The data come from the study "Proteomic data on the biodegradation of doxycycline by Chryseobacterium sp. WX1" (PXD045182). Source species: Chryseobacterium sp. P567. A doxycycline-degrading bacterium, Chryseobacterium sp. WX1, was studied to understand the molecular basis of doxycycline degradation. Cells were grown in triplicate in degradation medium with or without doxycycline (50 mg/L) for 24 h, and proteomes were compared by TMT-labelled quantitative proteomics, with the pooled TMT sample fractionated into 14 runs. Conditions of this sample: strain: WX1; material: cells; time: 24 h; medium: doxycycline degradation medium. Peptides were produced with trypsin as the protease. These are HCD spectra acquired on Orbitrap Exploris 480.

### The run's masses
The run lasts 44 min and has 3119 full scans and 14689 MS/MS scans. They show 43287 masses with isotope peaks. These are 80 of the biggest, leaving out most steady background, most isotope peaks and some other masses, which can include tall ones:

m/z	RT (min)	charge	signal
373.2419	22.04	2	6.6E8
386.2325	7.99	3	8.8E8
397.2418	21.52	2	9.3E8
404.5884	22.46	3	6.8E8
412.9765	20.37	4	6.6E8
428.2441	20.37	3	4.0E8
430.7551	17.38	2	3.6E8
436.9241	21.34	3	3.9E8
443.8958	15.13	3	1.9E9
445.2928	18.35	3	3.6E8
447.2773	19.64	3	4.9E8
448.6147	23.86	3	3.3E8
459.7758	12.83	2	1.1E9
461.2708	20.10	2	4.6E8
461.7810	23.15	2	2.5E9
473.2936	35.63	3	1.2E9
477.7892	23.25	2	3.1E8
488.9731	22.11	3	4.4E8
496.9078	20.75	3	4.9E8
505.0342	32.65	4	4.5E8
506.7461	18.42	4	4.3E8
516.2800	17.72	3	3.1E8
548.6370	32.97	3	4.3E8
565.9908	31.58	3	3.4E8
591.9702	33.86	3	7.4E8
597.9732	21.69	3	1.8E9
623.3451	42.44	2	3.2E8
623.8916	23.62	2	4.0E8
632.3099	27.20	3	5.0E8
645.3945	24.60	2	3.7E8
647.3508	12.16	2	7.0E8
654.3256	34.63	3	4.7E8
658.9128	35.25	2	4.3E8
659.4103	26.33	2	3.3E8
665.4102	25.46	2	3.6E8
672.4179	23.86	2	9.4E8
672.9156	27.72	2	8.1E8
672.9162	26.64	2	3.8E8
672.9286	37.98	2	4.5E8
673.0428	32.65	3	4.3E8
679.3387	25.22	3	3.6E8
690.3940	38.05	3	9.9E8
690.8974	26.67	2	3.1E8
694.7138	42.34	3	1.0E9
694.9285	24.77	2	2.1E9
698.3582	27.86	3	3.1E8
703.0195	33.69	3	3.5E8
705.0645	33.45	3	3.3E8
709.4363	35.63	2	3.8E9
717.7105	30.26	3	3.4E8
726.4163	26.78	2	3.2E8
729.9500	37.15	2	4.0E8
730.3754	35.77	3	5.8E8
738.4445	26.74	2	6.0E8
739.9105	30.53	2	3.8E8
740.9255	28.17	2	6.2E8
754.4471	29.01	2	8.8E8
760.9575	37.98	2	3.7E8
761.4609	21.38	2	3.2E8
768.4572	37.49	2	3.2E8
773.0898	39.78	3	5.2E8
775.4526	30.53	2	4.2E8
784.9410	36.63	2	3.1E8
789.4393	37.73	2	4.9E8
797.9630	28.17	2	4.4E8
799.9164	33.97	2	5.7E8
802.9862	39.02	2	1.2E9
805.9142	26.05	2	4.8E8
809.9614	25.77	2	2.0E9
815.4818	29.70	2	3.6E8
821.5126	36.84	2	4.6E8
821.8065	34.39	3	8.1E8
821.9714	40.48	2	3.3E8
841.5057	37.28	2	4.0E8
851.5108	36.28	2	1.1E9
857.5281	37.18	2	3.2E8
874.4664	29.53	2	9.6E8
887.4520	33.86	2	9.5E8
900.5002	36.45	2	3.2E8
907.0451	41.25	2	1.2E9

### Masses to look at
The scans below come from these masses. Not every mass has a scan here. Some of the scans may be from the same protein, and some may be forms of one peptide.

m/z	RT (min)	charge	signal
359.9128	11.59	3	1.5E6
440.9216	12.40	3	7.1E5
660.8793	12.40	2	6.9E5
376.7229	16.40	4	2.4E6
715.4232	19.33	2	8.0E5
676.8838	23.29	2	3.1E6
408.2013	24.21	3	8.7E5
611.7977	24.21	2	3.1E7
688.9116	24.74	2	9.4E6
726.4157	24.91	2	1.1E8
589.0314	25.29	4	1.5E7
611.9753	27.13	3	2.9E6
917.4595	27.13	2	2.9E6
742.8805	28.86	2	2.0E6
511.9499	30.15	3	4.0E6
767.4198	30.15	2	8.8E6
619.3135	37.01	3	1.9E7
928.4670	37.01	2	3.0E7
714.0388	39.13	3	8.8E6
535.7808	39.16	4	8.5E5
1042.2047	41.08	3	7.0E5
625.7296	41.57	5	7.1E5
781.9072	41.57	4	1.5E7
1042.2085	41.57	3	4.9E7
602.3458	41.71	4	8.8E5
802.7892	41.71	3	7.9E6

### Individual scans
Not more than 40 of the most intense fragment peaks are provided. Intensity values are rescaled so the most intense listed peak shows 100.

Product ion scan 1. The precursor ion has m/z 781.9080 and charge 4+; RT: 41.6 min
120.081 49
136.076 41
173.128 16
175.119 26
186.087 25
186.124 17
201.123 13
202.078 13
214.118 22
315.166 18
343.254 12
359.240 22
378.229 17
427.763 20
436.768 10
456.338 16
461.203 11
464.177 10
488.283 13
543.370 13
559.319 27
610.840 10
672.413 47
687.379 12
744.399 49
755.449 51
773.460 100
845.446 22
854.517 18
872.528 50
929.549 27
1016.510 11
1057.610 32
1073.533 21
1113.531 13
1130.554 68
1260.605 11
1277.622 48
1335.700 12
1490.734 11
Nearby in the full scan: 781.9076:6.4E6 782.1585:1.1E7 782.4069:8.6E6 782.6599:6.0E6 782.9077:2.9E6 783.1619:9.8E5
First choice: (tmt)-ILSETVGQYDVTVNVFGGGNTGQAEAIR (confidence 0.99)
Ion assignments: {"773.460": "b5", "1130.554": "y12", "755.449": "b5-18", "872.528": "b6", "744.399": "y7", "120.081": "immonium F", "1277.622": "y13", "672.413": "b4", "136.076": "immonium Y", "1057.610": "b8", "559.319": "y5", "929.549": "b7", "175.119": "y1", "186.087": "internal GQ", "359.240": "y3", "214.118": "internal VN", "845.446": "y8", "1073.533": "y11", "315.166": "internal TVN", "854.517": "b6-18", "186.124": "internal VN-28", "173.128": "internal LS-28", "456.338": "b2", "201.123": "internal LS", "543.370": "b3", "1113.531": "y12-17", "488.283": "y4", "687.379": "y6", "343.254": "b1", "1335.700": "b10", "1260.605": "y13-17", "1490.734": "y15", "1016.510": "y10", "464.177": "internal GQYD"}

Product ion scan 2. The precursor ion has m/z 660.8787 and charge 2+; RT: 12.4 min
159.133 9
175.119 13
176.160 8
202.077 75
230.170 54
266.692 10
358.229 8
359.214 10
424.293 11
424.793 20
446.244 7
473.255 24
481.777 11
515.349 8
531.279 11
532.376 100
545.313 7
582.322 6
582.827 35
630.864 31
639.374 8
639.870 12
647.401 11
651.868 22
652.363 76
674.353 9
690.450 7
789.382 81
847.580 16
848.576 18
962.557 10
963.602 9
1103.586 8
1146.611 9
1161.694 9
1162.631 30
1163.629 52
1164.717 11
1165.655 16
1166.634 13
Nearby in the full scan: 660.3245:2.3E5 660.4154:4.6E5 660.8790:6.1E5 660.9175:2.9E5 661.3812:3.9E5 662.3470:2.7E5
First choice: (tmt)-ESVEDK(tmt)R (confidence 0.90)
Ion assignments: {"532.376": "y2", "789.382": "b5", "652.363": "prec-17^2", "230.170": "whole tag", "651.868": "prec-18^2", "175.119": "y1", "481.777": "y6^2", "647.401": "y3", "359.214": "b1", "674.353": "b4", "515.349": "y2-17", "446.244": "b2", "545.313": "b3"}

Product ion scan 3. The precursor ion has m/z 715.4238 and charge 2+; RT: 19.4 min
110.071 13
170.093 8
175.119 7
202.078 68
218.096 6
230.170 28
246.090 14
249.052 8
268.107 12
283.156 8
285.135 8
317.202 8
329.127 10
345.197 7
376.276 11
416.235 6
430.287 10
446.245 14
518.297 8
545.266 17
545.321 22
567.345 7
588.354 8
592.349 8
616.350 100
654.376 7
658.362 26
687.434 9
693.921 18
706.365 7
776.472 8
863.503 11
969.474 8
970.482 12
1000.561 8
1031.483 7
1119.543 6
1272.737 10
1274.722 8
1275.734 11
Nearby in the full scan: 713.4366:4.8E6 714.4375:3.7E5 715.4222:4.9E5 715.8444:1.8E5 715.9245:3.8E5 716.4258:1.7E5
First choice: (tmt)-SLHSAIESK(tmt) (confidence 0.99)
Ion assignments: {"230.170": "whole tag", "110.071": "immonium H", "376.276": "y1", "863.503": "y6", "430.287": "b2", "776.472": "y5", "1000.561": "y7", "592.349": "y3", "317.202": "b1", "567.345": "b3", "654.376": "b4"}

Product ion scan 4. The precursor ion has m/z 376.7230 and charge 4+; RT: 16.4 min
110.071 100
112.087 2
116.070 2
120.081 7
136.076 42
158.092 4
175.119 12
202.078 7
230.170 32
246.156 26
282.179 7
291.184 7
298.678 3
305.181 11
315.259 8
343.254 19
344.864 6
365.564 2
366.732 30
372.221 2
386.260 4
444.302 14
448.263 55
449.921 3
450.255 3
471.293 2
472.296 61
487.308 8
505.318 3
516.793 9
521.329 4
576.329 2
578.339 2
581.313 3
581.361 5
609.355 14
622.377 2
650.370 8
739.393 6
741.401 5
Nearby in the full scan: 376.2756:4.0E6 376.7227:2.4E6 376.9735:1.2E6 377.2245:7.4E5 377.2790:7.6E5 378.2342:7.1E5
First choice: (tmt)-LEHYK(tmt)EAR (confidence 0.90)
Ion assignments: {"110.071": "immonium H", "472.296": "b2", "448.263": "y5^2", "136.076": "immonium Y", "230.170": "whole tag", "366.732": "y4^2", "246.156": "y2", "343.254": "b1", "609.355": "b3", "444.302": "a2", "175.119": "y1", "305.181": "b3^2", "516.793": "y6^2", "487.308": "internal K(tmt)E", "650.370": "internal YK(tmt)E", "315.259": "a1", "344.864": "y6^3", "581.361": "a3", "158.092": "y1-17", "521.329": "internal YK(tmt)", "581.313": "y7^2", "112.087": "immonium R-17", "372.221": "prec-18^4"}

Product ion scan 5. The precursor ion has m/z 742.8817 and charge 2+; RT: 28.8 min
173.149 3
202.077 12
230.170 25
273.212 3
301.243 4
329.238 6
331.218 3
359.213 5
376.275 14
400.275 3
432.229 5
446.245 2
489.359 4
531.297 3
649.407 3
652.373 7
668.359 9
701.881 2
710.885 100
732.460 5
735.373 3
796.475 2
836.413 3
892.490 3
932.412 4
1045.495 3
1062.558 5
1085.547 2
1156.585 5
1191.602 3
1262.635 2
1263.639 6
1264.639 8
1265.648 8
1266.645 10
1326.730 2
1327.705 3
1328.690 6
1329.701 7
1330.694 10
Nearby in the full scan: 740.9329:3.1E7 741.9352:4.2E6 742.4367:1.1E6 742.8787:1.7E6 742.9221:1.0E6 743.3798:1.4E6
First choice: (tmt)-ESM(ox)C(cam)GWLK(tmt) (confidence 0.90)
Ion assignments: {"710.885": "prec-64^2", "230.170": "whole tag", "376.275": "y1", "359.213": "b1", "1062.558": "y7-64", "732.460": "y4", "932.412": "b6-64", "489.359": "y2", "892.490": "y5", "1045.495": "b7-64", "331.218": "a1", "446.245": "b2"}

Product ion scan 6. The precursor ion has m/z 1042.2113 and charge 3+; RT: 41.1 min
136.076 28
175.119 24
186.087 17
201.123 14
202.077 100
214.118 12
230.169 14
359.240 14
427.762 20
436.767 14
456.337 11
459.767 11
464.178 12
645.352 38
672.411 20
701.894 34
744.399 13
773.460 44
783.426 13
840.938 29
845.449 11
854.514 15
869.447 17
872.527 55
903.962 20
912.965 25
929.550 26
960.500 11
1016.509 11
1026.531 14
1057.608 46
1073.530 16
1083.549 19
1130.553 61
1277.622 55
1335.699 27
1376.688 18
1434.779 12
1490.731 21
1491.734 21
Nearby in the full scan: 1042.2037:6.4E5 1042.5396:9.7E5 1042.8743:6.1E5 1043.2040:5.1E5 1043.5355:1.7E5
The same neutral mass as scan 1, at another charge. Recurring here: that scan's y3, y7, y8, y10, y11, y12, y13 and y15.
First choice: (tmt)-ILSETVGQYDVTVNVFGGGNTGQAEAIR (confidence 0.99)
Ion assignments: {"1130.553": "y12", "872.527": "b6", "1277.622": "y13", "1057.608": "b8", "773.460": "b5", "136.076": "immonium Y", "1335.699": "b10", "929.550": "b7", "175.119": "y1", "1491.734": "y15 isotope", "1490.731": "y15", "672.411": "b4", "1376.688": "y14", "186.087": "internal GQ", "1073.530": "y11", "854.514": "b6-18", "359.240": "y3", "201.123": "internal LS", "230.169": "whole tag", "744.399": "y7", "214.118": "internal VN", "1434.779": "b11", "464.178": "internal GQYD", "1016.509": "y10", "456.337": "b2", "845.449": "y8"}

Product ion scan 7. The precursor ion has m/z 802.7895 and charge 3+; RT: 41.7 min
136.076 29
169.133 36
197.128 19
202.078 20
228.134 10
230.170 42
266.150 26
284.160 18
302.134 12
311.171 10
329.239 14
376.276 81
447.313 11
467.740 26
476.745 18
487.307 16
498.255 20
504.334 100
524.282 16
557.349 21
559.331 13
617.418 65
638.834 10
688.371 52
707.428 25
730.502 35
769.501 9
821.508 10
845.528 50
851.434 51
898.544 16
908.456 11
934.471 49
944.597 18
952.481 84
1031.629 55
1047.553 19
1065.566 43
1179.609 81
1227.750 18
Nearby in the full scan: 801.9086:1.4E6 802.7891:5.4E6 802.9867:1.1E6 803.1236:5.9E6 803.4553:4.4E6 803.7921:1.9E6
First choice: (tmt)-ISEEYTINPVSVDLLQK(tmt) (confidence 0.99)
Ion assignments: {"504.334": "y2", "952.481": "b6", "376.276": "y1", "1179.609": "b8", "617.418": "y3", "1031.629": "y7", "688.371": "b4", "851.434": "b5", "845.528": "y5", "934.471": "b6-18", "1065.566": "b7", "230.170": "whole tag", "169.133": "internal PV-28", "730.502": "y4", "136.076": "immonium Y", "266.150": "internal PVS-18", "498.255": "internal PVSVD", "197.128": "internal PV", "1047.553": "b7-18", "1227.750": "y9", "944.597": "y6", "284.160": "internal PVS", "487.307": "y2-17", "559.331": "b3", "302.134": "internal SVD", "228.134": "internal IN", "311.171": "internal NPV"}
Probably co-isolated: (tmt)-VIDLVEPYAK(tmt) (2+, m/z 802.99): y2 447.313, b3 557.349, y4 707.428, b5 769.501, b6 898.544

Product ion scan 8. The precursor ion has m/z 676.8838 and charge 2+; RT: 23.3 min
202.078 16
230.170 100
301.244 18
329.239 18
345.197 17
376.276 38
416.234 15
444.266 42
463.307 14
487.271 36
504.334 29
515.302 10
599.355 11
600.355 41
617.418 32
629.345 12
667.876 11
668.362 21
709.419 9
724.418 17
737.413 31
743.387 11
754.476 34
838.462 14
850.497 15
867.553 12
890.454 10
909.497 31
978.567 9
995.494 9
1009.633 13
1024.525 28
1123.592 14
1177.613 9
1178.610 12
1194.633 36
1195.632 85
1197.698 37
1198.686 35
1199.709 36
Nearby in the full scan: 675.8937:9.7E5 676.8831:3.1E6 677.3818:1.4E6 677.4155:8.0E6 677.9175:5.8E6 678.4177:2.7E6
First choice: (tmt)-VDANGGFSK(tmt) (confidence 0.99)
Ion assignments: {"230.170": "whole tag", "444.266": "b2", "376.276": "y1", "909.497": "y7", "1024.525": "y8", "668.362": "prec-17^2", "329.239": "b1", "301.244": "a1", "724.418": "y5", "838.462": "y6", "463.307": "y2", "629.345": "b4", "667.876": "prec-18^2", "743.387": "b6", "515.302": "b3", "890.454": "b7"}
Probably co-isolated: (tmt)-DAALHLQK(tmt) (2+, m/z 677.42): b2 416.234, b3 487.271, y2 504.334, b4 600.355, y3 617.418, b5 737.413, y4 754.476, b6 850.497, y7 1009.633

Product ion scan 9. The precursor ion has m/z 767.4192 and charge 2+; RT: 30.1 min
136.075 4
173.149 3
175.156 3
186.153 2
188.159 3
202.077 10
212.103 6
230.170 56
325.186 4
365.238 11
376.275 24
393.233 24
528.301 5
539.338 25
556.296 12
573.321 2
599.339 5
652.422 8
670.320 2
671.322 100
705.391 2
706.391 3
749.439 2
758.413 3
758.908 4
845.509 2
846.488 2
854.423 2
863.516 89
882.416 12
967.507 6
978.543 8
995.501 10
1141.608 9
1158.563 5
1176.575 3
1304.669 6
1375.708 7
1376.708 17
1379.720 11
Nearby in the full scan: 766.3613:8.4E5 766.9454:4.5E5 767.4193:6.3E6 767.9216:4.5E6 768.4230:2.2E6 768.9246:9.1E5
First choice: (tmt)-YYDPNIYK(tmt) (confidence 0.99)
Ion assignments: {"671.322": "b3", "863.516": "y5", "230.170": "whole tag", "539.338": "y2", "376.275": "y1", "393.233": "b1", "882.416": "b5", "556.296": "b2", "365.238": "a1", "995.501": "b6", "1141.608": "y7", "978.543": "y6", "652.422": "y3", "967.507": "a6", "212.103": "internal PN", "1158.563": "b7", "528.301": "a2", "758.908": "prec-17^2", "325.186": "internal PNI", "136.075": "immonium Y", "758.413": "prec-18^2", "854.423": "a5", "846.488": "y5-17", "749.439": "y4-17"}

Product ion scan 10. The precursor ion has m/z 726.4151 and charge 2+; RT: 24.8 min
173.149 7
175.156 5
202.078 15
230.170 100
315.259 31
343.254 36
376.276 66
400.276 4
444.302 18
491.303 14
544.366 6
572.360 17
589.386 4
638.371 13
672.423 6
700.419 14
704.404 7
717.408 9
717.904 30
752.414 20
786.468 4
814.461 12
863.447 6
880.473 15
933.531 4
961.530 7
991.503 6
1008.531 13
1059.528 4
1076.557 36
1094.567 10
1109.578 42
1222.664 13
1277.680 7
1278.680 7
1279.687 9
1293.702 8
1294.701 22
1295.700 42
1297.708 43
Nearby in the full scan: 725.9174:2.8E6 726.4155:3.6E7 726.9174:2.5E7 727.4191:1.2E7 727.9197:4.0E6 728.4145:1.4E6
First choice: (tmt)-ITQQNFDK(tmt) (confidence 0.99)
Ion assignments: {"230.170": "whole tag", "376.276": "y1", "1109.578": "y7", "1076.557": "b7", "343.254": "b1", "315.259": "a1", "717.904": "prec-17^2", "752.414": "y4", "444.302": "b2", "572.360": "b3", "880.473": "y5", "491.303": "y2", "700.419": "b4", "638.371": "y3", "1008.531": "y6", "814.461": "b5", "717.408": "prec-18^2", "961.530": "b6", "863.447": "y5-17", "544.366": "a3", "991.503": "y6-17", "672.423": "a4", "1059.528": "b7-17", "933.531": "a6", "786.468": "a5"}

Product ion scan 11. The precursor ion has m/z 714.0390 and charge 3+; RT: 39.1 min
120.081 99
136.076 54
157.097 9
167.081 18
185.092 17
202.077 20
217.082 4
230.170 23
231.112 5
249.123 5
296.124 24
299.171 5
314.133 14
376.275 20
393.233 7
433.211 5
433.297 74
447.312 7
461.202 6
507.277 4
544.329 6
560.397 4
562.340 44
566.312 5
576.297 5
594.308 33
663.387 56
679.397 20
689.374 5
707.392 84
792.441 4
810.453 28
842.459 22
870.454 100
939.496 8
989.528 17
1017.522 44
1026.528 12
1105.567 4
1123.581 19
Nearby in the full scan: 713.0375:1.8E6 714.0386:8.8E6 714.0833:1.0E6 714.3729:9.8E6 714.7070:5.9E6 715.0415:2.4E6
First choice: (tmt)-YGGSLYFPSEFTEGK(tmt) (confidence 0.99)
Ion assignments: {"870.454": "b6", "120.081": "immonium F", "707.392": "b5", "433.297": "y2", "663.387": "y4", "136.076": "immonium Y", "1017.522": "b7", "562.340": "y3", "594.308": "b4", "810.453": "y5", "296.124": "internal PSE-18", "230.170": "whole tag", "842.459": "a6", "376.275": "y1", "679.397": "a5", "1123.581": "y8", "167.081": "internal PS-18", "989.528": "a7", "185.092": "internal PS", "314.133": "internal PSE", "1026.528": "y7", "157.097": "internal PS-28", "939.496": "y6", "393.233": "b1", "461.202": "internal FPSE", "544.329": "y3-18", "249.123": "internal FT", "231.112": "internal FT-18", "689.374": "b5-18", "576.297": "b4-18", "566.312": "a4", "507.277": "b3", "1105.567": "y8-18", "792.441": "y5-18", "217.082": "internal SE"}

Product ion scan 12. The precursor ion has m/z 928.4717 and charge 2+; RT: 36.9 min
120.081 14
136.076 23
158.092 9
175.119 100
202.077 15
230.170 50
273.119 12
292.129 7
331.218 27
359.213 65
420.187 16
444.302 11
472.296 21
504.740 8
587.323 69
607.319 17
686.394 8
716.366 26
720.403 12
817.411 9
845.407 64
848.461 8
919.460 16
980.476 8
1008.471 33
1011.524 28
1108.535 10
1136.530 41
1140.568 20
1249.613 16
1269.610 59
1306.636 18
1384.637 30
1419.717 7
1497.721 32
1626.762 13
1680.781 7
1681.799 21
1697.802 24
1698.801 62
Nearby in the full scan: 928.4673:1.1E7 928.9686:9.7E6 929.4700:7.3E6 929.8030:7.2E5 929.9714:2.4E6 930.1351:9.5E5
First choice: (tmt)-EIDEEYQLGLFDR (confidence 0.99)
Ion assignments: {"175.119": "y1", "587.323": "b3", "359.213": "b1", "845.407": "b5", "1269.610": "y10", "230.170": "whole tag", "1136.530": "b7", "1008.471": "b6", "1497.721": "y12", "1384.637": "y11", "1011.524": "y8", "331.218": "a1", "716.366": "b4", "136.076": "immonium Y", "472.296": "b2", "1681.799": "b12", "1140.568": "y9", "1306.636": "b9", "607.319": "y5", "420.187": "y3-17", "1249.613": "b8", "919.460": "prec-18^2", "120.081": "immonium F", "720.403": "y6", "273.119": "y2-17", "444.302": "a2", "1108.535": "a7", "158.092": "y1-17", "817.411": "a5", "980.476": "a6", "848.461": "y7", "1419.717": "b10", "292.129": "internal YQ"}

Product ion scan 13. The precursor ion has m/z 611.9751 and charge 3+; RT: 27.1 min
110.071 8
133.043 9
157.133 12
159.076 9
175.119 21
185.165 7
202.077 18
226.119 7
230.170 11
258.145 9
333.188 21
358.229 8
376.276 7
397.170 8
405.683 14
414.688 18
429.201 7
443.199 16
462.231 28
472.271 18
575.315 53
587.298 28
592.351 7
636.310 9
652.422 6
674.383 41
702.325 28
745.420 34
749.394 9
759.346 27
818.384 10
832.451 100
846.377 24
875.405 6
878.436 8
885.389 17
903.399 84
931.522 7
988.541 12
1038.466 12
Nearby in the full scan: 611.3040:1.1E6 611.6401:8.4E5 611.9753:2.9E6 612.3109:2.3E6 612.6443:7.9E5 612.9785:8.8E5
First choice: (tmt)-GANDDGSGVSAVIESAR (confidence 0.99)
Ion assignments: {"832.451": "y8", "903.399": "b8", "575.315": "y5", "674.383": "y6", "745.420": "y7", "587.298": "b4", "702.325": "b5", "462.231": "y4", "759.346": "b6", "846.377": "b7", "175.119": "y1", "333.188": "y3", "472.271": "b3", "885.389": "b8-18", "988.541": "y10", "230.170": "whole tag", "818.384": "a7", "159.076": "internal SA", "258.145": "internal VSA", "358.229": "b2", "931.522": "y9", "875.405": "a8"}

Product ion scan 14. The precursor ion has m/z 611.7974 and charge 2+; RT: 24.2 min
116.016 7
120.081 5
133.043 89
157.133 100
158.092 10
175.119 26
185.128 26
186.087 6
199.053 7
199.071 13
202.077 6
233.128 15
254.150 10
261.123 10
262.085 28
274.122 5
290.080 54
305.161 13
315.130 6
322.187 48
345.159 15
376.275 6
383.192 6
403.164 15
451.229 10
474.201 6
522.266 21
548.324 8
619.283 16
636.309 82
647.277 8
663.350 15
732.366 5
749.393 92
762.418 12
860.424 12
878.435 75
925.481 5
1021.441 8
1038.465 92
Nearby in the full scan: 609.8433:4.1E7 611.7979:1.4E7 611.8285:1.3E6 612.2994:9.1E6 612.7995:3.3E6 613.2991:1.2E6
First choice: ALC(cam)EINAEFR (confidence 0.99)
Ion assignments: {"157.133": "a2", "1038.465": "y8", "749.393": "y6", "133.043": "immonium C(cam)", "636.309": "y5", "878.435": "y7", "290.080": "internal C(cam)E", "322.187": "y2", "262.085": "internal C(cam)E-28", "185.128": "b2", "175.119": "y1", "522.266": "y4", "619.283": "y5-17", "403.164": "internal LC(cam)E", "345.159": "b3", "305.161": "y2-17", "860.424": "y7-18", "158.092": "y1-17", "451.229": "y3", "1021.441": "y8-17", "186.087": "internal NA", "474.201": "b4", "315.130": "internal NAE", "732.366": "y6-17", "274.122": "internal LC(cam)", "120.081": "immonium F"}

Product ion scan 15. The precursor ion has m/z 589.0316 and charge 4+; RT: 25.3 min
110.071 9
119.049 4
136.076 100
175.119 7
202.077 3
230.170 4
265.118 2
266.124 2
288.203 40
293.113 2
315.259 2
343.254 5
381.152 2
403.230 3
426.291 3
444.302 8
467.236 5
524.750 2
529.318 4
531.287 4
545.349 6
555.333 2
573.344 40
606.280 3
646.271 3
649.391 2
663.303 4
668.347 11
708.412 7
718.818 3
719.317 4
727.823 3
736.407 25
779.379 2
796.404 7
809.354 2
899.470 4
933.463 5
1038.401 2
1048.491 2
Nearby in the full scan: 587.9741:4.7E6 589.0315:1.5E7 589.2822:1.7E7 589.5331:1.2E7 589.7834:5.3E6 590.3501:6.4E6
First choice: (tmt)-LTEYYENYDHQHQDIR (confidence 0.99)
Ion assignments: {"136.076": "immonium Y", "573.344": "b3", "288.203": "y2", "736.407": "b4", "668.347": "y5", "110.071": "immonium H", "444.302": "b2", "175.119": "y1", "796.404": "y6", "708.412": "a4", "545.349": "a3", "343.254": "b1", "933.463": "y7", "467.236": "y7^2", "531.287": "y4", "663.303": "y10^2", "899.470": "b5", "230.170": "whole tag", "719.317": "y11-18^2 isotope", "718.818": "y11-18^2", "727.823": "y11^2", "426.291": "b2-18", "403.230": "y3", "606.280": "y9^2", "266.124": "internal HQ", "1048.491": "y8", "293.113": "internal EY", "381.152": "internal DHQ", "779.379": "y6-17", "315.259": "a1", "265.118": "internal EY-28", "524.750": "y8^2", "809.354": "y12^2", "555.333": "b3-18"}

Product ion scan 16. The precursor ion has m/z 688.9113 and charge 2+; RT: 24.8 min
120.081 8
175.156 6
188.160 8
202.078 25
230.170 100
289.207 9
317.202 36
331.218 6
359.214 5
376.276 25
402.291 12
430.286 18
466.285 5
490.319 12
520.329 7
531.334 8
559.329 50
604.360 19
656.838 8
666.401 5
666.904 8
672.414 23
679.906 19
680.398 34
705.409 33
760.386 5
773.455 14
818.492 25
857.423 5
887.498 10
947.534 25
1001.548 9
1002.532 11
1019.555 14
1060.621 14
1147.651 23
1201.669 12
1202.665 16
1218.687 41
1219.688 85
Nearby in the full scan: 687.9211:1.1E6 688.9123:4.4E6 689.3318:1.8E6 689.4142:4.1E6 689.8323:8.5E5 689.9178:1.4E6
First choice: (tmt)-SIELTNNK(tmt) (confidence 0.99)
Ion assignments: {"230.170": "whole tag", "559.329": "b3", "317.202": "b1", "680.398": "prec-17^2", "705.409": "y4", "818.492": "y5", "947.534": "y6", "376.276": "y1", "672.414": "b4", "604.360": "y3", "679.906": "prec-18^2", "430.286": "b2", "1060.621": "y7", "773.455": "b5", "490.319": "y2", "402.291": "a2", "887.498": "b6", "1001.548": "b7", "289.207": "a1", "531.334": "a3"}

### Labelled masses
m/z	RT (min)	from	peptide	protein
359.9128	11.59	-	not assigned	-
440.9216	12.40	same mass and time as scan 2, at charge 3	(tmt)-ESVEDK(tmt)R	DNA mismatch repair protein MutS (A0AAD1DUL0)
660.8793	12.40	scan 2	(tmt)-ESVEDK(tmt)R	DNA mismatch repair protein MutS (A0AAD1DUL0)
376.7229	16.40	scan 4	(tmt)-LEHYK(tmt)EAR	aceB
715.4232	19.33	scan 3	(tmt)-SLHSAIESK(tmt)	rlmN
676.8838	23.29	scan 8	(tmt)-VDANGGFSK(tmt)	menC
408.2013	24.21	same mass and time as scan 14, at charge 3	ALC(cam)EINAEFR	rpsI
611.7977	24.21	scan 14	ALC(cam)EINAEFR	rpsI
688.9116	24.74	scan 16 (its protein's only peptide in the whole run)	(tmt)-SIELTNNK(tmt)	Uncharacterized protein (A0A411DN64) (rests on one peptide)
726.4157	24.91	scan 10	(tmt)-ITQQNFDK(tmt)	aceB
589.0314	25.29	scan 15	(tmt)-LTEYYENYDHQHQDIR	M20/M25/M40 family metallo-hydrolase (A0A411DT75)
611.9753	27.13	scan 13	(tmt)-GANDDGSGVSAVIESAR	M20/M25/M40 family metallo-hydrolase (A0A411DT75)
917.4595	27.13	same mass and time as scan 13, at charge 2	(tmt)-GANDDGSGVSAVIESAR	M20/M25/M40 family metallo-hydrolase (A0A411DT75)
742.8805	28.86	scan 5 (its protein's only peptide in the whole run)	(tmt)-ESM(ox)C(cam)GWLK(tmt)	VOC family protein (A0A411DMD6) (rests on one peptide)
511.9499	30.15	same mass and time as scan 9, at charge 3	(tmt)-YYDPNIYK(tmt)	Polysaccharide deacetylase (A0A1Z3W453)
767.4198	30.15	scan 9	(tmt)-YYDPNIYK(tmt)	Polysaccharide deacetylase (A0A1Z3W453)
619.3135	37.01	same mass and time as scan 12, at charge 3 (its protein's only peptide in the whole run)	(tmt)-EIDEEYQLGLFDR	ABC transporter ATPase (A0AAD0Z0R7) (rests on one peptide)
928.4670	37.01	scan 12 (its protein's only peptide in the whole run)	(tmt)-EIDEEYQLGLFDR	ABC transporter ATPase (A0AAD0Z0R7) (rests on one peptide)
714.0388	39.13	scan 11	(tmt)-YGGSLYFPSEFTEGK(tmt)	menC
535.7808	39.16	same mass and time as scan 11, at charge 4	(tmt)-YGGSLYFPSEFTEGK(tmt)	menC
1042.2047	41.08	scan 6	(tmt)-ILSETVGQYDVTVNVFGGGNTGQAEAIR	rpsI
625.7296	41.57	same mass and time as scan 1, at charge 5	(tmt)-ILSETVGQYDVTVNVFGGGNTGQAEAIR	rpsI
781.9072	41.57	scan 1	(tmt)-ILSETVGQYDVTVNVFGGGNTGQAEAIR	rpsI
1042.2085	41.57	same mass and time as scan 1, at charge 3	(tmt)-ILSETVGQYDVTVNVFGGGNTGQAEAIR	rpsI
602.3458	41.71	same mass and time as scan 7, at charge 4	(tmt)-ISEEYTINPVSVDLLQK(tmt)	rlmN
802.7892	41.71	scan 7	(tmt)-ISEEYTINPVSVDLLQK(tmt)	rlmN

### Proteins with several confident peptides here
- Scans 1, 6 and 14: 2 peptides of Small ribosomal subunit protein uS9 (rpsI, A0A1Z3W564, Chryseobacterium indologenes). These scans cover residues 51-78 and 84-93 of its 128 residues.
- Scans 3 and 7: 2 peptides of Probable dual-specificity RNA methyltransferase RlmN (rlmN, A0A1Z3W353, Chryseobacterium indologenes). These scans cover residues 55-71 and 216-224 of its 344 residues.
- Scans 4 and 10: 2 peptides of Malate synthase (aceB, A0A411DK20, Chryseobacterium indologenes). These scans cover residues 47-54 and 210-217 of its 524 residues.
- Scans 8 and 11: 2 peptides of o-succinylbenzoate synthase (menC, A0A411DJ12, Chryseobacterium indologenes). These scans cover residues 99-113 and 176-184 of its 334 residues.
- Scans 13 and 15: 2 peptides of M20/M25/M40 family metallo-hydrolase (EU348_21325, A0A411DT75, Chryseobacterium indologenes). These scans cover residues 145-161 and 304-319 of its 443 residues.